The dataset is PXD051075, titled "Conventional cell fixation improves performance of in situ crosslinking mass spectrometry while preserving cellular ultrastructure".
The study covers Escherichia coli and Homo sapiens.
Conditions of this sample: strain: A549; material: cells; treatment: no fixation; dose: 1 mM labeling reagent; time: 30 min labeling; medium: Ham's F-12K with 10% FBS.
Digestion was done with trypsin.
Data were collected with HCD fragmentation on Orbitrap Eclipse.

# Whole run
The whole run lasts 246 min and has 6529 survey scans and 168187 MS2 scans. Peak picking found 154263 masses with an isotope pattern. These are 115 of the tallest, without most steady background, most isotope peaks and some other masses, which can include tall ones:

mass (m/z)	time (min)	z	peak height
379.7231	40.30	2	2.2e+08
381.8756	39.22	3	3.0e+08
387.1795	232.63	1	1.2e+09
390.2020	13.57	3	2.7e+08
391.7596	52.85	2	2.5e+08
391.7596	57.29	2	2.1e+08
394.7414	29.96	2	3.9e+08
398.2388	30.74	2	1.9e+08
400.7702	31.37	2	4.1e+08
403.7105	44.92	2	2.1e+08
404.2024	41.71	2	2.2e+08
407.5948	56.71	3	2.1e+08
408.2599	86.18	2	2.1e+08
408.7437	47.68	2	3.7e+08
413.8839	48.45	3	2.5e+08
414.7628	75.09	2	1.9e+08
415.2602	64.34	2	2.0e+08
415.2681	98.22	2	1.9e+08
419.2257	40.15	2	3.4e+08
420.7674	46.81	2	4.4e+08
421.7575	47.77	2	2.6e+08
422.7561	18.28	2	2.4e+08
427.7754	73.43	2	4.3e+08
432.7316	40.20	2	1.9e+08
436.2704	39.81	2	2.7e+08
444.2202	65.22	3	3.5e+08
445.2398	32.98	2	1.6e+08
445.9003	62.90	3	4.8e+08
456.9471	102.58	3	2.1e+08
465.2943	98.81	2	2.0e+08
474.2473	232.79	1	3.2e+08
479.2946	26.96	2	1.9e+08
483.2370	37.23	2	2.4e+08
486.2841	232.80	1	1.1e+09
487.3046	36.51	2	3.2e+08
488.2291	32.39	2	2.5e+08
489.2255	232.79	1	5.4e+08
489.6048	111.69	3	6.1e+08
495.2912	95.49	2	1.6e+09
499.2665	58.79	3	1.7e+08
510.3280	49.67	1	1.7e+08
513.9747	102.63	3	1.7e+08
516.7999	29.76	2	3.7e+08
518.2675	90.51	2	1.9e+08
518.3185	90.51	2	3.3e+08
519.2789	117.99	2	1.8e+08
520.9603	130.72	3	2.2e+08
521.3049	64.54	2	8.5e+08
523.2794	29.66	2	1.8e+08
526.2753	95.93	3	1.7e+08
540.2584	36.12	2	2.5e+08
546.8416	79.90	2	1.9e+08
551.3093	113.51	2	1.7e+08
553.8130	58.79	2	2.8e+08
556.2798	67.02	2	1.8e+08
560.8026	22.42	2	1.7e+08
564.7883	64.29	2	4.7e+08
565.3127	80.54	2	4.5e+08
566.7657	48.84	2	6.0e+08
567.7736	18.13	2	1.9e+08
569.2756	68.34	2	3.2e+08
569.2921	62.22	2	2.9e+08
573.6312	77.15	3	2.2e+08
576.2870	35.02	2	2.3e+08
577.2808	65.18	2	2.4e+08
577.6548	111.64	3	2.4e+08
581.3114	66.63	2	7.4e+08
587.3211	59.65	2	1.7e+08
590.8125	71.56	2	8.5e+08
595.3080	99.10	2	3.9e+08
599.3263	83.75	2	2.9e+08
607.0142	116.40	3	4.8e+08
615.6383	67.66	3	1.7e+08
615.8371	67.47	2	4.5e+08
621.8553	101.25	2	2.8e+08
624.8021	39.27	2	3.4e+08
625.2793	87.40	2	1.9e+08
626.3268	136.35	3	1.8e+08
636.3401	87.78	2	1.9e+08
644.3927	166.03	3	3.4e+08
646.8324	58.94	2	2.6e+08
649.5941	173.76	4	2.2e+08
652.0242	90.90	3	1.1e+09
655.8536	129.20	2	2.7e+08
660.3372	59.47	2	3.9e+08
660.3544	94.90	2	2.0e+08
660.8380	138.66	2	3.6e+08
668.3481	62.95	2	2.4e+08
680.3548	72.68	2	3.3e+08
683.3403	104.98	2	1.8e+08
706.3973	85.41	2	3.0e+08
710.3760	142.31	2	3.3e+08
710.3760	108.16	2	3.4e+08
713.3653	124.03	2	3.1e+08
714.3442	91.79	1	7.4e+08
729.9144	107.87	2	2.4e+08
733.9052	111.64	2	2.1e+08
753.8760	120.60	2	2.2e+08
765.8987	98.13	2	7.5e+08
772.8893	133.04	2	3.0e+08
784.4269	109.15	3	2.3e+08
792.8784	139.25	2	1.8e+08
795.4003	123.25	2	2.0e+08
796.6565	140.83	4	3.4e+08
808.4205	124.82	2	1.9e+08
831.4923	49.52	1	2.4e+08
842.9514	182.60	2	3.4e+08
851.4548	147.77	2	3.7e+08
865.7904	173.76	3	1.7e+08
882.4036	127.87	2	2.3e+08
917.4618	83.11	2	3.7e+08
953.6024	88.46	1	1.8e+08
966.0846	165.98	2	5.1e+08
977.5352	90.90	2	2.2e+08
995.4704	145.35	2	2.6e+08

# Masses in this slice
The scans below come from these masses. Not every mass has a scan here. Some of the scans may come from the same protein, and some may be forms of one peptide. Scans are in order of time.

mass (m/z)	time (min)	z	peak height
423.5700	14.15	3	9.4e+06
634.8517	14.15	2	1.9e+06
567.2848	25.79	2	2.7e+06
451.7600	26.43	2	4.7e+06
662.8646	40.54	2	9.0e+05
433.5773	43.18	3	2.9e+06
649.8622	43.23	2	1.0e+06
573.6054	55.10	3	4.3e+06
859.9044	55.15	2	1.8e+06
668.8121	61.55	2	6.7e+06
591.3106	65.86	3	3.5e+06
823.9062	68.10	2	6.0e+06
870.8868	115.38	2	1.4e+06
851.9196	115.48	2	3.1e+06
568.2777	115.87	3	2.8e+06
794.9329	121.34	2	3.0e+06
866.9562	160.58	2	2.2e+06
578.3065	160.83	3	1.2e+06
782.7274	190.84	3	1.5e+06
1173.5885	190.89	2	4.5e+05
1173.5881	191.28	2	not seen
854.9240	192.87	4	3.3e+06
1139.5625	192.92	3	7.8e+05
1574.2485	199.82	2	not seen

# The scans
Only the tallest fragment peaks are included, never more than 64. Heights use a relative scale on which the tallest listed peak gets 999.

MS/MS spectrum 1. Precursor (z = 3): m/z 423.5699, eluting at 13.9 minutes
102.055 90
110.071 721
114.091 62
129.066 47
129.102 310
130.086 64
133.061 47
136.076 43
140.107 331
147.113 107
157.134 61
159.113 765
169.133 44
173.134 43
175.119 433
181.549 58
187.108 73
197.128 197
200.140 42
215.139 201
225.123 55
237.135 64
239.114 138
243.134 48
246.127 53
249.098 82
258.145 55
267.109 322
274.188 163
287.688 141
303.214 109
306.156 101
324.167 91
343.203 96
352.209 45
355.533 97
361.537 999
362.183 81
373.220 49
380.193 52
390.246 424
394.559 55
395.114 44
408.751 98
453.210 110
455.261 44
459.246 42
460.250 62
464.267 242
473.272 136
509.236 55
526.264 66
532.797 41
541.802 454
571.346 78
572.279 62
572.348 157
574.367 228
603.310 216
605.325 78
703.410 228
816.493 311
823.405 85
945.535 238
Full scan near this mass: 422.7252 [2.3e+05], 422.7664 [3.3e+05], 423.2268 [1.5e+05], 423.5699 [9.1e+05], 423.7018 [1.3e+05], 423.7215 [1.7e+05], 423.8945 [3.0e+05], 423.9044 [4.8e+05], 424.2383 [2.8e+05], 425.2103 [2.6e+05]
Assignment: SVHELEK(+56.03)SKR
Assignment confidence: 0.90
Peak annotations: 102.055 = Imm-E; 110.071 = Imm-H; 159.113 = a2; 175.119 = y1; 187.108 = b2; 215.139 = internal EL-CO; 225.123 = internal EL-H2O; 237.135 = internal VH; 239.114 = internal HE-CO; 243.134 = internal EL; 249.098 = internal HE-H2O; 267.109 = internal HE; 287.688 = y4²⁺; 303.214 = y2; 306.156 = b3-H2O; 324.167 = b3; 343.203 = y5-H2O²⁺; 352.209 = y5²⁺; 361.537 = y8³⁺; 362.183 = internal HEL-H2O; 373.220 = y3-NH3; 380.193 = internal HEL; 390.246 = y3; 394.559 = y9³⁺; 408.751 = y6²⁺; 453.210 = b4; 464.267 = y7-H2O²⁺; 473.272 = y7²⁺; 509.236 = internal HELE; 532.797 = y8-H2O²⁺; 541.802 = y8²⁺; 574.367 = y4; 703.410 = y5; 816.493 = y6; 945.535 = y7

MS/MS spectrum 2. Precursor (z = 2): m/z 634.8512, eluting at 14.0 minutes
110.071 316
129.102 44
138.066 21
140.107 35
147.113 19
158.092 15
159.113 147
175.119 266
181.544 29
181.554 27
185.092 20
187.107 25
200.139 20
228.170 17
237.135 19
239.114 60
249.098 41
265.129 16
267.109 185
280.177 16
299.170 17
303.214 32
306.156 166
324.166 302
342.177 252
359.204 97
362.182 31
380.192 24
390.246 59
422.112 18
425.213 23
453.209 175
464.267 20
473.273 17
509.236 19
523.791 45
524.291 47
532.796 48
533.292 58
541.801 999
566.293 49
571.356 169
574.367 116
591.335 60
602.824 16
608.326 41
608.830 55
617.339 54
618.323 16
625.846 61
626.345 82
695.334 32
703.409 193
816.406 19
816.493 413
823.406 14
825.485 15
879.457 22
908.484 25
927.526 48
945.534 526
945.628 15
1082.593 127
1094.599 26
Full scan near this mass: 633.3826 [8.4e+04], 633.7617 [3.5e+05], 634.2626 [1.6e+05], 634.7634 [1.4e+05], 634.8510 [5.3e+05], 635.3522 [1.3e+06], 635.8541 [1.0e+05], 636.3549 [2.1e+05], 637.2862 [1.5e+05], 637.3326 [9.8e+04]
The same neutral mass as scan 1, in a different charge state and at about the same time. Recurring here: that scan's y2, y3, y4, y5, y6, y7, y7²⁺ and y8²⁺.
Assignment: SVHELEK(+56.03)SKR
Assignment confidence: 0.90
Peak annotations: 110.071 = Imm-H; 158.092 = y1-NH3; 159.113 = a2; 175.119 = y1; 187.107 = b2; 237.135 = internal VH; 239.114 = internal HE-CO; 249.098 = internal HE-H2O; 267.109 = internal HE; 303.214 = y2; 306.156 = b3-H2O; 324.166 = b3; 362.182 = internal HEL-H2O; 380.192 = internal HEL; 390.246 = y3; 425.213 = a4; 453.209 = b4; 464.267 = y7-H2O²⁺; 473.273 = y7²⁺; 509.236 = internal HELE; 532.796 = y8-H2O²⁺; 533.292 = y8-NH3²⁺; 541.801 = y8²⁺; 566.293 = b5; 574.367 = y4; 591.335 = y9²⁺; 625.846 = precursor-H2O²⁺; 626.345 = precursor-H2O²⁺ 13C; 695.334 = b6; 703.409 = y5; 816.493 = y6; 879.457 = b7; 927.526 = y7-H2O; 945.534 = y7; 1082.593 = y8

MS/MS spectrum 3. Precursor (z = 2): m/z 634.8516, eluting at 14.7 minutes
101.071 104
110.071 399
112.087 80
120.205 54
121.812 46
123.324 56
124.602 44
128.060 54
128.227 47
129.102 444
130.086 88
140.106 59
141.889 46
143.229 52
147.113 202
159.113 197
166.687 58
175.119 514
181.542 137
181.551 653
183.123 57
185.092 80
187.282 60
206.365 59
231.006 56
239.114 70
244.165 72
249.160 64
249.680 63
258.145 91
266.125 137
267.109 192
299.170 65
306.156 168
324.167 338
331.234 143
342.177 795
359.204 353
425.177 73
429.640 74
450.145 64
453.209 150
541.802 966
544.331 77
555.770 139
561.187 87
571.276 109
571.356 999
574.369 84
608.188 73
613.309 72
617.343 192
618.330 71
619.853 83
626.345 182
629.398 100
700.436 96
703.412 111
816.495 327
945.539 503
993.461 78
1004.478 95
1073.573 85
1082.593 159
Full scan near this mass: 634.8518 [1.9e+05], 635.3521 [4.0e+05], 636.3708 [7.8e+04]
Same neutral mass as scan 1, at another charge. The peaks in common include scan 1's b3, b4, y1, y4, y5, y6, y7 and y8²⁺.
Assignment: SVHELEK(+56.03)SKR
Assignment confidence: 0.55
Other possibilities: SVHELEKSK(+56.03)R (0.35)
The doubt is over which residue is modified.
Peak annotations, assuming the first: 110.071 = Imm-H; 112.087 = Imm-R-NH3; 159.113 = a2; 175.119 = y1; 306.156 = b3-H2O; 324.167 = b3; 453.209 = b4; 541.802 = y8²⁺; 574.369 = y4; 626.345 = precursor-NH3²⁺; 703.412 = y5; 816.495 = y6; 945.539 = y7; 1082.593 = y8

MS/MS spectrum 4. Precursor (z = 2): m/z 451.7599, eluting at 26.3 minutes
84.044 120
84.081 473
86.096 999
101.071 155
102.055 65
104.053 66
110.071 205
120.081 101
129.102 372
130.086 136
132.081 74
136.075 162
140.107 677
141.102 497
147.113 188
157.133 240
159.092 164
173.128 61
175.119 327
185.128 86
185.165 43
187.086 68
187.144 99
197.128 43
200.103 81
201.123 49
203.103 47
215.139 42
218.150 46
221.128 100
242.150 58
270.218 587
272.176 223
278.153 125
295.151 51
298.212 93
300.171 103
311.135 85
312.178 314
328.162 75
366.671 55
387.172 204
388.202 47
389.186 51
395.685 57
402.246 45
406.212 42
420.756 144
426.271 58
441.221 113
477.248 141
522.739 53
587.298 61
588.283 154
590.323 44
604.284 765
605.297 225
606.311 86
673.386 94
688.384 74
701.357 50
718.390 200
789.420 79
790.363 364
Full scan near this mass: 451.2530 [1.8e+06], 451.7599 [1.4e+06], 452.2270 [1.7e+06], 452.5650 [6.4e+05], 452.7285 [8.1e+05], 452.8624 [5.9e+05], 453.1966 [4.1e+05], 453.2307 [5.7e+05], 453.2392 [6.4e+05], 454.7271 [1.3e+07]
Assignment: K(+56.03)LQAQMK
Assignment confidence: 0.70
Peak annotations: 84.044 = Imm-Q-NH3; 84.081 = Imm-K-NH3; 86.096 = Imm-L/I; 101.071 = Imm-Q; 104.053 = Imm-M; 129.102 = y1-H2O; 130.086 = y1-NH3; 147.113 = y1; 157.133 = a1; 270.218 = a2; 278.153 = y2; 298.212 = b2; 328.162 = internal QAQ; 388.202 = y3-H2O; 389.186 = y3-NH3; 406.212 = y3; 426.271 = b3; 477.248 = y4; 588.283 = y5-NH3; 701.357 = y6-NH3; 718.390 = y6

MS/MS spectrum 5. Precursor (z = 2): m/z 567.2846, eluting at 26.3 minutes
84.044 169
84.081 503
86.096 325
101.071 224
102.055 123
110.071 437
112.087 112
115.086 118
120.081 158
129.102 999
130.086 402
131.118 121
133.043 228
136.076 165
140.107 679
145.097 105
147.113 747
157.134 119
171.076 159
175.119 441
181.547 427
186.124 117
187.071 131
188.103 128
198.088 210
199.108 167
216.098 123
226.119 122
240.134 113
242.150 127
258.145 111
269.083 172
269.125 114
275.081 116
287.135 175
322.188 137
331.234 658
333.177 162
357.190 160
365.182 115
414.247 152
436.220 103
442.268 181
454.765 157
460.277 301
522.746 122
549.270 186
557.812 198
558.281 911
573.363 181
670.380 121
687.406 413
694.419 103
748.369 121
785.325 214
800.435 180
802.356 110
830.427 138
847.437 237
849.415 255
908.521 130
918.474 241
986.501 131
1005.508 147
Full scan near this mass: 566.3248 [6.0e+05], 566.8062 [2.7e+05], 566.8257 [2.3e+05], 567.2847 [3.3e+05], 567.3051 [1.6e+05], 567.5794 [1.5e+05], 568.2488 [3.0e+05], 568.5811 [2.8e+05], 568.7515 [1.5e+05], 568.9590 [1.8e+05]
Assignment: QSAC(+57.02)NLEK(+56.03)K
Assignment confidence: 0.90
Peak annotations: 84.044 = Imm-E-H2O; 84.081 = Imm-K-NH3; 86.096 = Imm-L/I; 101.071 = a1; 102.055 = Imm-E; 129.102 = y1-H2O; 130.086 = y1-NH3; 133.043 = Imm-C(cam); 147.113 = y1; 188.103 = a2; 198.088 = b2-H2O; 216.098 = b2; 269.125 = b3-H2O; 275.081 = internal C(+57.02)N; 287.135 = b3; 331.234 = y2; 442.268 = y3-H2O; 460.277 = y3; 558.281 = precursor-H2O²⁺; 573.363 = y4; 670.380 = y5-NH3; 687.406 = y5; 785.325 = b7-H2O; 847.437 = y6; 918.474 = y7; 1005.508 = y8

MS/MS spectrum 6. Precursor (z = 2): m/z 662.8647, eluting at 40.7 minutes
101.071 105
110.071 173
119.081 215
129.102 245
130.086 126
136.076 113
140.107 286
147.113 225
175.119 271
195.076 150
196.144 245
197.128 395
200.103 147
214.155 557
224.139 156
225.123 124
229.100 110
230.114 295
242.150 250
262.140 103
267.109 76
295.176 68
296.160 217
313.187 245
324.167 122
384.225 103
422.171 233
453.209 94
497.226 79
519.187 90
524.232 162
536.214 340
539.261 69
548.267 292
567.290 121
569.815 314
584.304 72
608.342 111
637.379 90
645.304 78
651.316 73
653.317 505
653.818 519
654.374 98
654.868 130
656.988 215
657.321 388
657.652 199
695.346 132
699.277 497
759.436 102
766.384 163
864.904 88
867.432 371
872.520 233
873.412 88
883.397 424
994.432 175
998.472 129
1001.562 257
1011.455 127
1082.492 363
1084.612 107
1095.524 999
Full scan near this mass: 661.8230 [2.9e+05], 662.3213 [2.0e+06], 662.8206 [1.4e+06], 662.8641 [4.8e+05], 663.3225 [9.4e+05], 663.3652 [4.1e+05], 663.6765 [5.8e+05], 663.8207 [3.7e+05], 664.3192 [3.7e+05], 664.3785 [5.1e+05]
Assignment: SVHELEK(+56.03)SK(+56.03)R
Assignment confidence: 0.40
Peak annotations: 110.071 = Imm-H; 175.119 = y1; 324.167 = b3; 453.209 = b4; 567.290 = b9-NH3²⁺; 569.815 = y8²⁺; 759.436 = y5; 872.520 = y6; 1001.562 = y7

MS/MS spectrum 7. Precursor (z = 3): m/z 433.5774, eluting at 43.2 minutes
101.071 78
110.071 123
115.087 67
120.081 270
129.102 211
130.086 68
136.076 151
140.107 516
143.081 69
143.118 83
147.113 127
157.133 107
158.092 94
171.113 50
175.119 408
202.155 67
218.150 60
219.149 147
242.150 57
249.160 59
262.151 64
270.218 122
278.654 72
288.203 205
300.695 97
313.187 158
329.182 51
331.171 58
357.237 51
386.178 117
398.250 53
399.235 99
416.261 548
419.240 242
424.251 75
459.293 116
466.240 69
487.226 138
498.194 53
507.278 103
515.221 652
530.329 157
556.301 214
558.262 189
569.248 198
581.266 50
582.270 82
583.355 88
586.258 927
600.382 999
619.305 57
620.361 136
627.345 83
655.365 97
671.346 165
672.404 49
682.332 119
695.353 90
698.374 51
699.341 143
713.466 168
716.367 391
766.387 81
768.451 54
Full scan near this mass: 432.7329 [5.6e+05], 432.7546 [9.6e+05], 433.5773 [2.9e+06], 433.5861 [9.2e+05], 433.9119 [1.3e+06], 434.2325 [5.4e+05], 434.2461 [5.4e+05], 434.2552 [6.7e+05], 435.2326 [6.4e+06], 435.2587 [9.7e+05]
Assignment: NRDEAIK(+56.03)QLR
Assignment confidence: 0.90
Peak annotations: 101.071 = Imm-Q; 158.092 = y1-NH3; 175.119 = y1; 242.150 = internal QL; 288.203 = y2; 300.695 = y4²⁺; 313.187 = internal K(+56.03)Q; 357.237 = y5²⁺; 386.178 = b3; 398.250 = y3-H2O; 399.235 = y3-NH3; 416.261 = y3; 487.226 = a4; 498.194 = b4-NH3; 515.221 = b4; 558.262 = a5; 583.355 = y4-NH3; 586.258 = b5; 600.382 = y4; 671.346 = a6; 699.341 = b6; 713.466 = y5

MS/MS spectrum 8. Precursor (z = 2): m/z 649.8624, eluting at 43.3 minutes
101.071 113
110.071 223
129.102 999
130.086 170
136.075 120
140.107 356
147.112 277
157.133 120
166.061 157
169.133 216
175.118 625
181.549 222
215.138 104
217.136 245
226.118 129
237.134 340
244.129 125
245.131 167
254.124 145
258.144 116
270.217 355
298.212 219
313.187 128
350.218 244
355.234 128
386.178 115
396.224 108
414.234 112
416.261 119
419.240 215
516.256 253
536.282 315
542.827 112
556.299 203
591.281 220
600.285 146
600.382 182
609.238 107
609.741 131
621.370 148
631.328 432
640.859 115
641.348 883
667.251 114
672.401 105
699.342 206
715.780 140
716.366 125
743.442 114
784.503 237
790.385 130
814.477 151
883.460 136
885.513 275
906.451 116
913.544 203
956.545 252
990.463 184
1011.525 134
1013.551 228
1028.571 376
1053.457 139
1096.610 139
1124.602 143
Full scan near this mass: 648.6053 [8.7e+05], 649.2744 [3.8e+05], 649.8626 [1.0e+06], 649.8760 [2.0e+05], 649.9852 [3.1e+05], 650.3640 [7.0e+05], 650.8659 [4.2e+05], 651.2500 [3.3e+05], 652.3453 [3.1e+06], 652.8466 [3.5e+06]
The same neutral mass as scan 7, in a different charge state and at about the same time. The peaks in common include scan 7's b3, b6, y1, y3 and y4.
Assignment: NRDEAIK(+56.03)QLR
Assignment confidence: 0.90
Peak annotations: 101.071 = Imm-Q; 175.118 = y1; 254.124 = b2-NH3; 386.178 = b3; 416.261 = y3; 600.382 = y4; 640.859 = precursor-H2O²⁺; 641.348 = precursor-NH3²⁺; 699.342 = b6; 784.503 = y6; 883.460 = b7; 913.544 = y7; 1011.525 = b8; 1028.571 = y8; 1096.610 = a9; 1124.602 = b9

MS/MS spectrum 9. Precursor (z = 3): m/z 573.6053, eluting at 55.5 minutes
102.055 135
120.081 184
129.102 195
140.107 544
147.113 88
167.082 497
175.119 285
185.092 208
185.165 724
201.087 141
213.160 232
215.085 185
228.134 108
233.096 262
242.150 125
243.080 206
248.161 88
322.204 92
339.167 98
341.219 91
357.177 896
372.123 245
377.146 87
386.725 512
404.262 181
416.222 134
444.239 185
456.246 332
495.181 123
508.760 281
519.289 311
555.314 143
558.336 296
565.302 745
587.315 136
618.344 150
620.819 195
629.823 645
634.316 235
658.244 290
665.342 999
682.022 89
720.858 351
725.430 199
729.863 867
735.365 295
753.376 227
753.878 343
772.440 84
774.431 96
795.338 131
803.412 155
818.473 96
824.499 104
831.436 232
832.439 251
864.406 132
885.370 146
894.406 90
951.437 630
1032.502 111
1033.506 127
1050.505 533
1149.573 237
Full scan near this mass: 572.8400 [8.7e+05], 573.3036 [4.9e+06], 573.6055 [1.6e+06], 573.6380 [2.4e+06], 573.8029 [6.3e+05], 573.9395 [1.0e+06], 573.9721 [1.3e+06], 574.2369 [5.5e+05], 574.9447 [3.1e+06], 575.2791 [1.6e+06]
Assignment: EMEAELEDERK(+56.03)QR
Assignment confidence: 0.85
Peak annotations: 102.055 = a1; 175.119 = y1; 233.096 = a2; 243.080 = b2-H2O; 322.204 = y4²⁺; 372.123 = b3-H2O; 386.725 = y5²⁺; 444.239 = y6²⁺; 508.760 = y7²⁺; 565.302 = y8²⁺; 620.819 = y9-H2O²⁺; 629.823 = y9²⁺; 665.342 = y10²⁺; 720.858 = y11-H2O²⁺; 729.863 = y11²⁺; 772.440 = y5

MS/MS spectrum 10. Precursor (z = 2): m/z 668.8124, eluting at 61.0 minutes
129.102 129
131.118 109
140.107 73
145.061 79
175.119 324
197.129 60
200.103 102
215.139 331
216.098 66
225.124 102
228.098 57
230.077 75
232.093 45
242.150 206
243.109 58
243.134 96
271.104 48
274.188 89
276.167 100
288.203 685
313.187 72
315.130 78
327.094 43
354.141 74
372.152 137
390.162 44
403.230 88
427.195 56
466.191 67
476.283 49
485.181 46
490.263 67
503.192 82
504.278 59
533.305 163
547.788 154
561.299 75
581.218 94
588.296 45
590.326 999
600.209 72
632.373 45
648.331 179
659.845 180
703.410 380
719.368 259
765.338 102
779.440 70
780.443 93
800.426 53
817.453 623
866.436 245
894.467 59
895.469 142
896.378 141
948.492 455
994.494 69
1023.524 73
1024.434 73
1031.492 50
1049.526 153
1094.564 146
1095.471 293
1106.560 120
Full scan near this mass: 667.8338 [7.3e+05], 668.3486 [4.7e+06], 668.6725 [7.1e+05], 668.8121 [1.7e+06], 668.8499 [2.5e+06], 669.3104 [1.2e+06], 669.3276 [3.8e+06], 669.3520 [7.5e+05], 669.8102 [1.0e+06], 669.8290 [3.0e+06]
Assignment: LQAQMK(+56.03)DC(+57.02)MR
Assignment confidence: 0.90
Peak annotations: 175.119 = y1; 225.124 = b2-NH3; 242.150 = b2; 313.187 = b3; 466.191 = y3; 581.218 = y4; 765.338 = y5; 896.378 = y6; 1024.434 = y7; 1095.471 = y8

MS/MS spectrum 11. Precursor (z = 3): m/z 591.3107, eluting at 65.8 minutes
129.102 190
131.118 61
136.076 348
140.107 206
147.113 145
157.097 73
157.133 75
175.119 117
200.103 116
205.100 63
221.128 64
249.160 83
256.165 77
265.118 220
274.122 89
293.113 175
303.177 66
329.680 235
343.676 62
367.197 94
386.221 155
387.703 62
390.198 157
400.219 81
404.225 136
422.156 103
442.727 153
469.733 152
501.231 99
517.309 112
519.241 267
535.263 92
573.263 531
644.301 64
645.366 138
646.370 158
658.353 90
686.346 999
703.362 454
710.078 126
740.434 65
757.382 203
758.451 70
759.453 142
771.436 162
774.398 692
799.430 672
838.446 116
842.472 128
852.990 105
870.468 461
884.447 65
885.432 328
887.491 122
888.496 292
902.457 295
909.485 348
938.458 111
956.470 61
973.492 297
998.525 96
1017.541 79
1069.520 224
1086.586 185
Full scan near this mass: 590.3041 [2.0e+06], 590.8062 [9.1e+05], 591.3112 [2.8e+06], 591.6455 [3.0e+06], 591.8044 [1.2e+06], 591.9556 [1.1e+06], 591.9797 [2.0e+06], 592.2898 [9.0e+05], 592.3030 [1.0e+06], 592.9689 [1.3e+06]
Assignment: ASREEILAQAK(+56.03)ENEK
Assignment confidence: 0.90
Peak annotations: 129.102 = y1-H2O; 147.113 = y1; 200.103 = internal AQ; 256.165 = internal AK(+56.03); 343.676 = b6²⁺; 387.703 = y6²⁺; 390.198 = y3; 400.219 = b7²⁺; 442.727 = y7-H2O²⁺; 501.231 = y4-H2O; 519.241 = y4; 573.263 = b5; 658.353 = a6; 686.346 = b6; 703.362 = y5; 771.436 = a7; 774.398 = y6; 799.430 = b7; 842.472 = a8; 870.468 = b8; 884.447 = y7-H2O; 885.432 = y7-NH3; 902.457 = y7; 956.470 = y8-NH3; 973.492 = y8; 998.525 = b9; 1086.586 = y9

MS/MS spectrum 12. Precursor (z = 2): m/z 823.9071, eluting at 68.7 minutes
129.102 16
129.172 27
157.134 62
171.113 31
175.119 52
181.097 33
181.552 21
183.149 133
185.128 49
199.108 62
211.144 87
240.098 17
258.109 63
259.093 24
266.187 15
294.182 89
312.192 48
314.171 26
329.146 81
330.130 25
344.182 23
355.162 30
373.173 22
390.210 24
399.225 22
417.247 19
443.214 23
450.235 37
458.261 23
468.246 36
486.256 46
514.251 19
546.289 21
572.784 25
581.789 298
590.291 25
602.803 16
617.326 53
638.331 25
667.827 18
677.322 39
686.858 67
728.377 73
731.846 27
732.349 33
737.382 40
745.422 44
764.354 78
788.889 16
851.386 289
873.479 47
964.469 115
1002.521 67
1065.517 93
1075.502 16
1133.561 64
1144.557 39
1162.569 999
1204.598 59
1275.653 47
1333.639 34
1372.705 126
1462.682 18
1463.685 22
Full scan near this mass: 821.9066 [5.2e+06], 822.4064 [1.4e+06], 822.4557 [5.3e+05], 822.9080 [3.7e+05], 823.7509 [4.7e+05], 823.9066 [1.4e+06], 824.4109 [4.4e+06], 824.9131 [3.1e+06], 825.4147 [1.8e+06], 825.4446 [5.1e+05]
Assignment: ALEEAMEQKAELER
Assignment confidence: 0.99
Peak annotations: 157.134 = a2; 175.119 = y1; 185.128 = b2; 314.171 = b3; 417.247 = y3; 443.214 = b4; 514.251 = b5; 546.289 = y4; 602.803 = y10²⁺; 617.326 = y5; 731.846 = y12²⁺; 732.349 = y12²⁺ 13C; 745.422 = y6; 873.479 = y7; 1002.521 = y8; 1133.561 = y9; 1204.598 = y10; 1333.639 = y11; 1462.682 = y12; 1463.685 = y12 13C
Probable second peptide in the scan: SSTPLPTISSSAENTR, 2+, precursor 824.41. Ions: 373.173 = b4; 390.210 = y3; 486.256 = b5; 590.291 = y5; 677.322 = y6; 764.354 = y7; 851.386 = y8; 964.469 = y9; 1065.517 = y10; 1162.569 = y11; 1275.653 = y12; 1372.705 = y13

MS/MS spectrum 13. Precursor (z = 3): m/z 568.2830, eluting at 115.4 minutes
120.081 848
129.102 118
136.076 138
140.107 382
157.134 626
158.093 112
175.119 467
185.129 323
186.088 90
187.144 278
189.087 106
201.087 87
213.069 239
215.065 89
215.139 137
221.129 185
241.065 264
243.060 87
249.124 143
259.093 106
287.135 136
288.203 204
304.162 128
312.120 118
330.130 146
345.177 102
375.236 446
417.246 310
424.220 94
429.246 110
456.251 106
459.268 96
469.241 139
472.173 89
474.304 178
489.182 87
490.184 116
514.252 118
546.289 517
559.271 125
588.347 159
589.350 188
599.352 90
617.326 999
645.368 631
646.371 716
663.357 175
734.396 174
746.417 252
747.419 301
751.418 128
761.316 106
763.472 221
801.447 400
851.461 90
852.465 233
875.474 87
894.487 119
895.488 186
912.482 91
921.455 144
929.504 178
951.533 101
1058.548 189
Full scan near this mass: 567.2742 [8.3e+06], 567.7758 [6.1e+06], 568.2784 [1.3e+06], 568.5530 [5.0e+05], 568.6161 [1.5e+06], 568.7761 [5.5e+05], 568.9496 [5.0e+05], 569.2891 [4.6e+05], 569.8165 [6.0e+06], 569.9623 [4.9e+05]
Compared with scan 12, this peptide measures about 56.03 Da heavier. Shared peaks include that scan's b2, b5, y1, y3, y4 and y5. Moved by the same mass: that scan's y6 to 801.447, y7 to 929.504, y8 to 1058.548.
Assignment: ALEEAMEQK(+56.03)AELER
Assignment confidence: 0.90
Peak annotations: 157.134 = a2; 158.093 = y1-NH3; 175.119 = y1; 185.129 = b2; 287.135 = y2-NH3; 304.162 = y2; 312.120 = internal EEA-H2O; 330.130 = internal EEA; 417.246 = y3; 456.251 = y7-H2O²⁺; 514.252 = b5; 546.289 = y4; 617.326 = y5; 801.447 = y6; 912.482 = y7-NH3; 929.504 = y7; 1058.548 = y8

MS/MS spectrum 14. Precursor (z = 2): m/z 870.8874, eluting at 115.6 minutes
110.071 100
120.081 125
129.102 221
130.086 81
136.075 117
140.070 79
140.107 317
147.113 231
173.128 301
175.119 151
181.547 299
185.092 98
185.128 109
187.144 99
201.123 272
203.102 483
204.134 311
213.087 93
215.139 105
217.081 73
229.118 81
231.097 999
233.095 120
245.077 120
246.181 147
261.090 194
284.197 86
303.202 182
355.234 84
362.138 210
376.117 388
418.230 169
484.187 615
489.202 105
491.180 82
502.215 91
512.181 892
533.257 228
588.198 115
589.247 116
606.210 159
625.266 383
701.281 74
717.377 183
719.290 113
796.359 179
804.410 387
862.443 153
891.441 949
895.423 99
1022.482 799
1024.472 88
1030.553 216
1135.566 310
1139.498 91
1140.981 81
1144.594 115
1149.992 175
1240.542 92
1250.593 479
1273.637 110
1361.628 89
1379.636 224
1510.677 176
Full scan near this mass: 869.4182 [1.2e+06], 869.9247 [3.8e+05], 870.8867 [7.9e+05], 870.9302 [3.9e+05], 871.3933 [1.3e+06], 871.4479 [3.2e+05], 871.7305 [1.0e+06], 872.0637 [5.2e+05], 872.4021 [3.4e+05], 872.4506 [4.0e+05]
Assignment: TEMEDLMSSK(+56.03)DDVGK
Assignment confidence: 0.90
Peak annotations: 129.102 = y1-H2O; 130.086 = y1-NH3; 147.113 = y1; 201.123 = internal DL-CO; 203.102 = a2; 204.134 = y2; 213.087 = b2-H2O; 217.081 = internal ED-CO; 229.118 = internal DL; 231.097 = b2; 233.095 = internal EM-CO; 245.077 = internal ED; 261.090 = internal EM; 303.202 = y3; 362.138 = b3; 376.117 = internal MED; 418.230 = y4; 489.202 = internal MEDL; 491.180 = b4; 502.215 = internal SK(+56.03)DD; 533.257 = y5; 588.198 = b5-H2O; 606.210 = b5; 701.281 = b6-H2O; 717.377 = y6; 719.290 = b6; 804.410 = y7; 891.441 = y8; 1022.482 = y9; 1135.566 = y10; 1250.593 = y11; 1361.628 = y12-H2O; 1379.636 = y12; 1510.677 = y13

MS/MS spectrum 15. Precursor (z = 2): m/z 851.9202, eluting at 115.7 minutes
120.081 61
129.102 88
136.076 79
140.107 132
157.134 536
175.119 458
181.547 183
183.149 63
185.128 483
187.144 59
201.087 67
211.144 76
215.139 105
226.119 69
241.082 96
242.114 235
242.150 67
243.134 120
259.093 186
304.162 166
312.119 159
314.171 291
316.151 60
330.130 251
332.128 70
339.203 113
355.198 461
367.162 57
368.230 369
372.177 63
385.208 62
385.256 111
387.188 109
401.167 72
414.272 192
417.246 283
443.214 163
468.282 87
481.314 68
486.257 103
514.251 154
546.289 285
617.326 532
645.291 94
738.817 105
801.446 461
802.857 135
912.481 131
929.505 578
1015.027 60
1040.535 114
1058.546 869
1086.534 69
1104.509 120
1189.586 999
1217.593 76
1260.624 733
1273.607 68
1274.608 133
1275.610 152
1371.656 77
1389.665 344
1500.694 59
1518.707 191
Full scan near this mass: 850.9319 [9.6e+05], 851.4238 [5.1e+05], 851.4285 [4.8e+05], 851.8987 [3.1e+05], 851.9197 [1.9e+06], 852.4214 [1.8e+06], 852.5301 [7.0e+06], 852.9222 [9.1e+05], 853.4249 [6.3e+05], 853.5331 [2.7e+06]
The same neutral mass as scan 13, in a different charge state and at about the same time. The peaks in common include scan 13's y1, y2, y3, y4, y5, y6, y7 and y8.
Assignment: ALEEAMEQK(+56.03)AELER
Assignment confidence: 0.90
Peak annotations: 157.134 = a2; 175.119 = y1; 185.128 = b2; 201.087 = internal EA; 215.139 = internal LE-CO; 241.082 = internal EE-H2O; 243.134 = internal LE; 259.093 = internal EE; 304.162 = y2; 312.119 = internal EEA-H2O; 314.171 = b3; 330.130 = internal EEA; 332.128 = internal EAM; 372.177 = internal LEE; 385.208 = internal K(+56.03)AE; 417.246 = y3; 443.214 = b4; 486.257 = a5; 514.251 = b5; 546.289 = y4; 617.326 = y5; 645.291 = b6; 801.446 = y6; 912.481 = y7-NH3; 929.505 = y7; 1040.535 = y8-H2O; 1058.546 = y8; 1189.586 = y9; 1260.624 = y10; 1371.656 = y11-H2O; 1389.665 = y11; 1500.694 = y12-H2O; 1518.707 = y12

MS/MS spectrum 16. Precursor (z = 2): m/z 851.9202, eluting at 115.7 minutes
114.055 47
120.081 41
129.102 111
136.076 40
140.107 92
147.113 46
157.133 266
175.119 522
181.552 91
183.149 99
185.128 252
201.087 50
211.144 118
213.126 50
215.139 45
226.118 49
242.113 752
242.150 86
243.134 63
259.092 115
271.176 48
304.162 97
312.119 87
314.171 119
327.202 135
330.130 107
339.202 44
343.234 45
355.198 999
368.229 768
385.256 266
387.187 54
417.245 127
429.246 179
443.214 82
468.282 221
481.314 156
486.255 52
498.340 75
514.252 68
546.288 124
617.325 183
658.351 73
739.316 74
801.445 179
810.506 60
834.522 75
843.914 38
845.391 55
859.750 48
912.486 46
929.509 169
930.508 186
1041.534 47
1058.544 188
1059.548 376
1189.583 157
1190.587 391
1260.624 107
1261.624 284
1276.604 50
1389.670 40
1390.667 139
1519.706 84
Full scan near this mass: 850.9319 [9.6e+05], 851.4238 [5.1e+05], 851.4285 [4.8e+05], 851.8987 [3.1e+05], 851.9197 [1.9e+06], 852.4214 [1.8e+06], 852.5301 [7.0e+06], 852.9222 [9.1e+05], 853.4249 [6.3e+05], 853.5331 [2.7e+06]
The same precursor as scan 15 and at about the same time. The peaks in common include that scan's y4, y5, y6, y7, y8, y9, y10 and y11.
Assignment: ALEEAMEQK(+56.03)AELER
Assignment confidence: 0.90
Peak annotations: 157.133 = a2; 175.119 = y1; 185.128 = b2; 304.162 = y2; 312.119 = internal EEA-H2O; 314.171 = b3; 330.130 = internal EEA; 417.245 = y3; 443.214 = b4; 486.255 = a5; 514.252 = b5; 546.288 = y4; 617.325 = y5; 801.445 = y6; 912.486 = y7-NH3; 929.509 = y7; 930.508 = y7 13C; 1058.544 = y8; 1189.583 = y9; 1260.624 = y10; 1389.670 = y11

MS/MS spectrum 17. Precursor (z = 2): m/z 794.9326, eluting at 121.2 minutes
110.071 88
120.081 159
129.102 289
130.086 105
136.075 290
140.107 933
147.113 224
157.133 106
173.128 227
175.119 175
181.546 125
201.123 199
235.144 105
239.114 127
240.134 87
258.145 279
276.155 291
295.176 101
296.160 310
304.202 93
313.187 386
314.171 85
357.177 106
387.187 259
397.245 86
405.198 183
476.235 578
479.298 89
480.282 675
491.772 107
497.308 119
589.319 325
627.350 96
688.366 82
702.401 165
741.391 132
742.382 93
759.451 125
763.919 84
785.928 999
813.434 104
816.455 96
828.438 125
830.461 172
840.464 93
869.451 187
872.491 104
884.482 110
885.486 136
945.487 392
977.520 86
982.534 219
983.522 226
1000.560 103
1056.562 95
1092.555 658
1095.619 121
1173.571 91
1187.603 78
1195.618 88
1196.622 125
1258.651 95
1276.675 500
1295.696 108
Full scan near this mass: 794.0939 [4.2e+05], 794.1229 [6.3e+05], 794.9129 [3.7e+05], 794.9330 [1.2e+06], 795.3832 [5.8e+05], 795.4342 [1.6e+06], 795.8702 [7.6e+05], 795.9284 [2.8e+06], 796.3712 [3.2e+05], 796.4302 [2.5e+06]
Assignment: QK(+56.03)K(+56.03)FDQLLAEEK
Assignment confidence: 0.90
Peak annotations: 120.081 = Imm-F; 129.102 = y1-H2O; 130.086 = y1-NH3; 147.113 = y1; 258.145 = y2-H2O; 276.155 = y2; 295.176 = b2-H2O; 296.160 = b2-NH3; 313.187 = b2; 314.171 = internal LAE; 357.177 = internal DQL; 387.187 = y3-H2O; 405.198 = y3; 476.235 = y4; 479.298 = b3-H2O; 480.282 = b3-NH3; 491.772 = b7-H2O²⁺; 497.308 = b3; 589.319 = y5; 627.350 = b4-NH3; 702.401 = y6; 741.391 = b5-H2O; 742.382 = b5-NH3; 785.928 = precursor-H2O²⁺; 813.434 = y7-NH3; 830.461 = y7; 869.451 = b6-H2O; 945.487 = y8; 982.534 = b7-H2O; 983.522 = b7-NH3; 1092.555 = y9; 1095.619 = b8-H2O; 1276.675 = y10; 1295.696 = b10-H2O

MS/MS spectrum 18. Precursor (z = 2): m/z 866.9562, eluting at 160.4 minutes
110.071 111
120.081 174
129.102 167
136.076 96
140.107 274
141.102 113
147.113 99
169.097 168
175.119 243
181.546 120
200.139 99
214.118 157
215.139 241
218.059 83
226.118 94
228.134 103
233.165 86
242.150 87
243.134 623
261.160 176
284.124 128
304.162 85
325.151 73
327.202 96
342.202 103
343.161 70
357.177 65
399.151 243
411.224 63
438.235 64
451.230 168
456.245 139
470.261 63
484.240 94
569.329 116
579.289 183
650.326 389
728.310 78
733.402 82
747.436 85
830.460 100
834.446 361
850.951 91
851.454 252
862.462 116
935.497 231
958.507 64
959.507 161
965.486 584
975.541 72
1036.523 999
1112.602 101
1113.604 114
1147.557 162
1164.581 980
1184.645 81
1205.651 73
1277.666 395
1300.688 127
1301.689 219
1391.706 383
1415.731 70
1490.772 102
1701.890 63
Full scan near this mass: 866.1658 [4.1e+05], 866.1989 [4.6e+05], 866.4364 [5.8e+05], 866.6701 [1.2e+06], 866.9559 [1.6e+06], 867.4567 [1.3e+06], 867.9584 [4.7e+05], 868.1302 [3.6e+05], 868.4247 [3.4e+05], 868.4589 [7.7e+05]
Assignment: LEVNLQAMK(+56.03)AQFER
Assignment confidence: 0.90
Peak annotations: 120.081 = Imm-F; 175.119 = y1; 200.139 = internal NL-CO; 214.118 = internal VN; 215.139 = a2; 228.134 = internal NL; 242.150 = internal LQ; 243.134 = b2; 304.162 = y2; 325.151 = internal EVN-H2O; 327.202 = internal VNL; 342.202 = b3; 343.161 = internal EVN; 438.235 = b4-H2O; 451.230 = y3; 456.245 = b4; 569.329 = b5; 579.289 = y4; 650.326 = y5; 834.446 = y6; 965.486 = y7; 1036.523 = y8; 1147.557 = y9-NH3; 1164.581 = y9; 1277.666 = y10; 1391.706 = y11; 1490.772 = y12

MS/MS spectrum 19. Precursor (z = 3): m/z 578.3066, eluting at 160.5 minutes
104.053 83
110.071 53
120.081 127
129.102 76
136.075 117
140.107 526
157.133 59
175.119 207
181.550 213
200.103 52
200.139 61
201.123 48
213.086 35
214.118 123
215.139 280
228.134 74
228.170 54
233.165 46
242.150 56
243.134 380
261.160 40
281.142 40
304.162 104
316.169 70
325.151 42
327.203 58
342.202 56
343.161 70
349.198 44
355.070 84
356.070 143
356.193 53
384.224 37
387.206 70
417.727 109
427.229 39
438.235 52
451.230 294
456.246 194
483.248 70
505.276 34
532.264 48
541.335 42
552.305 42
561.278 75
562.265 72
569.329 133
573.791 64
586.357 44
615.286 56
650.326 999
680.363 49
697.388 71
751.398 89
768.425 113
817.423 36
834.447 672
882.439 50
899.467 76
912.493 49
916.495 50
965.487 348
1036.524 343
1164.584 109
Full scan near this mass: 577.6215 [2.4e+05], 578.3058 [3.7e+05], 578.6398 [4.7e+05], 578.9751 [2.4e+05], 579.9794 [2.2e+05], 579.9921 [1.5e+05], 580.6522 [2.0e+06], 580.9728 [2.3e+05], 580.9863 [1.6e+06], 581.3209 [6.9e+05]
Same neutral mass as scan 18, at another charge and at about the same time. Shared peaks include that scan's y1, y2, y3, y5, y6, y7, y8 and y9.
Assignment: LEVNLQAMK(+56.03)AQFER
Assignment confidence: 0.90
Peak annotations: 104.053 = Imm-M; 120.081 = Imm-F; 175.119 = y1; 200.103 = internal QA; 200.139 = internal NL-CO; 214.118 = internal VN; 215.139 = a2; 228.134 = internal NL; 242.150 = internal LQ; 243.134 = b2; 281.142 = y4-H2O²⁺; 304.162 = y2; 316.169 = internal MK(+56.03); 325.151 = internal EVN-H2O; 327.203 = internal VNL; 342.202 = b3; 343.161 = internal EVN; 356.193 = internal NLQ; 384.224 = internal K(+56.03)AQ; 387.206 = internal AMK(+56.03); 417.727 = y6²⁺; 427.229 = internal NLQA; 438.235 = b4-H2O; 451.230 = y3; 456.246 = b4; 483.248 = y7²⁺; 541.335 = a5; 552.305 = b5-NH3; 561.278 = y4-H2O; 562.265 = y4-NH3; 569.329 = b5; 573.791 = y9-H2O²⁺; 650.326 = y5; 680.363 = b6-NH3; 697.388 = b6; 751.398 = b7-NH3; 768.425 = b7; 817.423 = y6-NH3; 834.447 = y6; 882.439 = b8-NH3; 899.467 = b8; 965.487 = y7; 1036.524 = y8; 1164.584 = y9

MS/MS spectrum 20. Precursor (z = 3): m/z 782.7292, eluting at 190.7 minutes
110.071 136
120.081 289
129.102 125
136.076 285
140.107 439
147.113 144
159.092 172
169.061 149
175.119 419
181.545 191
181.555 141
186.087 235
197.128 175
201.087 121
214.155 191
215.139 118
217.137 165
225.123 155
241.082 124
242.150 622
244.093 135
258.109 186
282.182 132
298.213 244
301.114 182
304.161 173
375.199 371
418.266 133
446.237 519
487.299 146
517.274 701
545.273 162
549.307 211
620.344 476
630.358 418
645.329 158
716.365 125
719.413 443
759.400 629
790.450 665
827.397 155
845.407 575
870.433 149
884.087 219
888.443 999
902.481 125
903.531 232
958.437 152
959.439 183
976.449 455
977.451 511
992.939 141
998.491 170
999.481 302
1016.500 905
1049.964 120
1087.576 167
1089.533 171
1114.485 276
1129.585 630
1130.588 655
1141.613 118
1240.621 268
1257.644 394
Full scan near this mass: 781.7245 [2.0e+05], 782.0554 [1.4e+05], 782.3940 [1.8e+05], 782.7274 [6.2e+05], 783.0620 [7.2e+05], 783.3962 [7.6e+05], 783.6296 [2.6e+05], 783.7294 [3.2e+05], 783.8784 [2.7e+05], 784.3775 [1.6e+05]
Assignment: LK(+56.03)SMEAEMIQLQEELAAAER
Assignment confidence: 0.90
Peak annotations: 175.119 = y1; 201.087 = internal EA; 214.155 = internal IQ-CO; 242.150 = internal IQ; 258.109 = internal QE; 298.213 = b2; 304.161 = y2; 375.199 = y3; 446.237 = y4; 517.274 = y5; 545.273 = b9²⁺; 630.358 = y6; 645.329 = b5; 716.365 = b6; 759.400 = y7; 827.397 = b7-H2O; 845.407 = b7; 870.433 = y8-H2O; 888.443 = y8; 958.437 = b8-H2O; 959.439 = b8-H2O 13C; 976.449 = b8; 977.451 = b8 13C; 998.491 = y9-H2O; 999.481 = y9-NH3; 1016.500 = y9; 1089.533 = b9; 1129.585 = y10; 1130.588 = y10 13C; 1240.621 = y11-NH3; 1257.644 = y11

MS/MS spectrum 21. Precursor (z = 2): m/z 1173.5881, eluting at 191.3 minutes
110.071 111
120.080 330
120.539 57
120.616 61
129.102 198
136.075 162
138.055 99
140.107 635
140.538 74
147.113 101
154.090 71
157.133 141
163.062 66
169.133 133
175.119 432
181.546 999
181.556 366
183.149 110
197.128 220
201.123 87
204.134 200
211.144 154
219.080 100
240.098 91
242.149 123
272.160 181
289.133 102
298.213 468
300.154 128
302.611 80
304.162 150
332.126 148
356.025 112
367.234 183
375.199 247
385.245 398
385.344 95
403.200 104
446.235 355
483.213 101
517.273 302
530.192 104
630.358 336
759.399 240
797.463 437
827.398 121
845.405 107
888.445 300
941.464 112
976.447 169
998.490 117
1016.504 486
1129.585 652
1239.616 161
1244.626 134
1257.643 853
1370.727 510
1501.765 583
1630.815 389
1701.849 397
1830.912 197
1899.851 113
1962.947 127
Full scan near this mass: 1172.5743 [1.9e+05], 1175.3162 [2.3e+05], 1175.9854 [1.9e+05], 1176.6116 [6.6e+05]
Same neutral mass as scan 20, at another charge. Recurring here: that scan's y4, y5, y6, y7, y8, y9, y10 and y11.
Assignment: LK(+56.03)SMEAEMIQLQEELAAAER
Assignment confidence: 0.90
Peak annotations: 175.119 = y1; 219.080 = internal SM; 242.149 = internal IQ; 272.160 = internal K(+56.03)S; 298.213 = b2; 304.162 = y2; 332.126 = internal MEA; 367.234 = b3-H2O; 375.199 = y3; 385.245 = b3; 403.200 = internal K(+56.03)SM; 446.235 = y4; 517.273 = y5; 630.358 = y6; 759.399 = y7; 827.398 = b7-H2O; 845.405 = b7; 888.445 = y8; 976.447 = b8; 998.490 = y9-H2O; 1016.504 = y9; 1129.585 = y10; 1257.643 = y11; 1370.727 = y12; 1501.765 = y13; 1630.815 = y14; 1701.849 = y15

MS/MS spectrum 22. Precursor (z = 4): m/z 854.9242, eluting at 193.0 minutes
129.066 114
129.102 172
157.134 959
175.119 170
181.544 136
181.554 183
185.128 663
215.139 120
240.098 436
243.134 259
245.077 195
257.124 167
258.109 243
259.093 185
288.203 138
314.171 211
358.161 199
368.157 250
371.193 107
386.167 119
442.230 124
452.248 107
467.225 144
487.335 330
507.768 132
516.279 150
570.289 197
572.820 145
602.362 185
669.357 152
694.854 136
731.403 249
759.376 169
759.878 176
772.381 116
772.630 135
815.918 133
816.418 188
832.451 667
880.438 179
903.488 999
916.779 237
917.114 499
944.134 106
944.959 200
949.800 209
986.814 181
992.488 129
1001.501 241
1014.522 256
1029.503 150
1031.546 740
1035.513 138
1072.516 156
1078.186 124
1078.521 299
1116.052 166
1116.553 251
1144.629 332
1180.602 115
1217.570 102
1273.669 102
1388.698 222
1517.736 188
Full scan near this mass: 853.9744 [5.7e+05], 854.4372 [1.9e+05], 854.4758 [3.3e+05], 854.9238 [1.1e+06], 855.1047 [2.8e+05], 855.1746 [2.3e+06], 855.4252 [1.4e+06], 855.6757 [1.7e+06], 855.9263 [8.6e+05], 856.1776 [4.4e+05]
Assignment: ALEQQVEEMKTQLEELEDELQATEDAKLR
Assignment confidence: 0.99
Peak annotations: 157.134 = a2; 175.119 = y1; 185.128 = b2; 215.139 = internal LE-CO; 240.098 = internal EQ-H2O; 243.134 = internal LE; 245.077 = internal ED; 257.124 = internal QQ; 258.109 = internal EQ; 259.093 = internal EE; 288.203 = y2; 314.171 = b3; 358.161 = internal VEE; 368.157 = internal EQQ-H2O; 371.193 = internal LEQ; 386.167 = internal EQQ; 442.230 = b4; 452.248 = y8²⁺; 487.335 = y4; 507.768 = y9-NH3²⁺; 516.279 = y9²⁺; 570.289 = b5; 572.820 = y10²⁺; 602.362 = y5; 669.357 = b6; 694.854 = y12²⁺; 731.403 = y6; 759.376 = y13²⁺; 759.878 = y13²⁺ 13C; 815.918 = y14²⁺; 816.418 = y14²⁺ 13C; 832.451 = y7; 880.438 = y15²⁺; 903.488 = y8; 916.779 = y23³⁺; 917.114 = y23³⁺ 13C; 944.959 = y16²⁺; 949.800 = y24³⁺; 992.488 = y25³⁺; 1001.501 = y17²⁺; 1014.522 = y9-NH3; 1031.546 = y9; 1072.516 = b18²⁺; 1078.186 = y27³⁺; 1078.521 = y27³⁺ 13C; 1116.052 = y19²⁺; 1116.553 = y19²⁺ 13C; 1144.629 = y10; 1273.669 = y11; 1388.698 = y12; 1517.736 = y13

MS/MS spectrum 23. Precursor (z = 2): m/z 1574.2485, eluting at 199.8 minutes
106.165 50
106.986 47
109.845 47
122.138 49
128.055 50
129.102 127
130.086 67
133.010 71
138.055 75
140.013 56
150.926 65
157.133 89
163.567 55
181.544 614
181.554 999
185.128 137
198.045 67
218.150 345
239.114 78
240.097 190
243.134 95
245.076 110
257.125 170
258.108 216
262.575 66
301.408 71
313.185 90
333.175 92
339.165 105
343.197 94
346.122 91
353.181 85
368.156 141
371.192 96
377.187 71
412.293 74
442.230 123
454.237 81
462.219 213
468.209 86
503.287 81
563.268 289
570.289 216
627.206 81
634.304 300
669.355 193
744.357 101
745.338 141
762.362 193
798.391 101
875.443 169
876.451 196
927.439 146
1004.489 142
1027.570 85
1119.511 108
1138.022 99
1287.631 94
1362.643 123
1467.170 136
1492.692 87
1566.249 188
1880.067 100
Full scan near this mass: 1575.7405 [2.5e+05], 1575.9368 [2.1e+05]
Compared with scan 22, the neutral mass is about 269.19 Da lighter. Recurring here: that scan's b2, b4, b5 and b6. Shifted by that mass: that scan's y4 to 218.150 (y2 here), y5 to 333.175 (y3 here), y6 to 462.219 (y4 here), y7 to 563.268 (y5 here), y8 to 634.304 (y6 here).
Assignment: ALEQQVEEMKTQLEELEDELQATEDAK
Assignment confidence: 0.99
Peak annotations: 129.102 = y1-H2O; 130.086 = y1-NH3; 157.133 = a2; 185.128 = b2; 218.150 = y2; 313.185 = internal LQA; 333.175 = y3; 343.197 = internal TQL; 346.122 = internal TED; 353.181 = internal LEQ-H2O; 371.192 = internal LEQ; 442.230 = b4; 462.219 = y4; 563.268 = y5; 570.289 = b5; 634.304 = y6; 669.355 = b6; 744.357 = y7-H2O; 745.338 = y7-NH3; 762.362 = y7; 798.391 = b7; 875.443 = y8; 927.439 = b8; 1004.489 = y9; 1119.511 = y10; 1287.631 = b11; 1492.692 = b26-NH3²⁺

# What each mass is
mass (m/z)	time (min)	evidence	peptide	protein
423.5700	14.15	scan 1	SVHELEK(+56.03)SKR	MYH9
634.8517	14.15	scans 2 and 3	SVHELEK(+56.03)SKR	MYH9
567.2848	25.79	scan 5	QSAC(+57.02)NLEK(+56.03)K	MYH9
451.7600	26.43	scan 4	K(+56.03)LQAQMK (uncertain)	MYH9 (or a close relative), if the peptide is right
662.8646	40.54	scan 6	SVHELEK(+56.03)SK(+56.03)R (only a guess)	MYH9, if the peptide is right
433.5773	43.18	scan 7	NRDEAIK(+56.03)QLR	MYH9
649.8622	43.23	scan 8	NRDEAIK(+56.03)QLR	MYH9
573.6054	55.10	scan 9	EMEAELEDERK(+56.03)QR	MYH9
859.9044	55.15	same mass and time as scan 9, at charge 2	EMEAELEDERK(+56.03)QR	MYH9
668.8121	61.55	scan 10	LQAQMK(+56.03)DC(+57.02)MR	MYH9
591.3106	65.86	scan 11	ASREEILAQAK(+56.03)ENEK	MYH9
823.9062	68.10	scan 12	ALEEAMEQKAELER	MYH9
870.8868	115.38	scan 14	TEMEDLMSSK(+56.03)DDVGK	MYH9
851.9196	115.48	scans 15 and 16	ALEEAMEQK(+56.03)AELER	MYH9
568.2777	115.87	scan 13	ALEEAMEQK(+56.03)AELER	MYH9
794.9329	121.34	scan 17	QK(+56.03)K(+56.03)FDQLLAEEK	MYH9 (or a close relative)
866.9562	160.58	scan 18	LEVNLQAMK(+56.03)AQFER	MYH9
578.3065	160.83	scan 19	LEVNLQAMK(+56.03)AQFER	MYH9
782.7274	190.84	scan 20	LK(+56.03)SMEAEMIQLQEELAAAER	MYH9
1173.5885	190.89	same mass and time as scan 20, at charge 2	LK(+56.03)SMEAEMIQLQEELAAAER	MYH9
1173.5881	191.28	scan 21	LK(+56.03)SMEAEMIQLQEELAAAER	MYH9
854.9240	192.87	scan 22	ALEQQVEEMKTQLEELEDELQATEDAKLR	MYH9
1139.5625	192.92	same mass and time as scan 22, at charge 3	ALEQQVEEMKTQLEELEDELQATEDAKLR	MYH9
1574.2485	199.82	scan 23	ALEQQVEEMKTQLEELEDELQATEDAK	MYH9

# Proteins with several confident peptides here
- Scans 1, 2, 3, 5, 7, 8, 9, 10, 11, 12, 13, 14, 15, 16, 17, 18, 19, 20, 21, 22 and 23: 13 peptides of Myosin-9 (MYH9, P35579). These scans cover residues 1434-1454, 1484-1497, 1504-1571, 1593-1605, 1632-1641, 1643-1652, 1659-1673 and 1675-1694 of its 1960 residues. 1 of the peptides could also come from a close relative. Scans 4 and 6 may belong here too.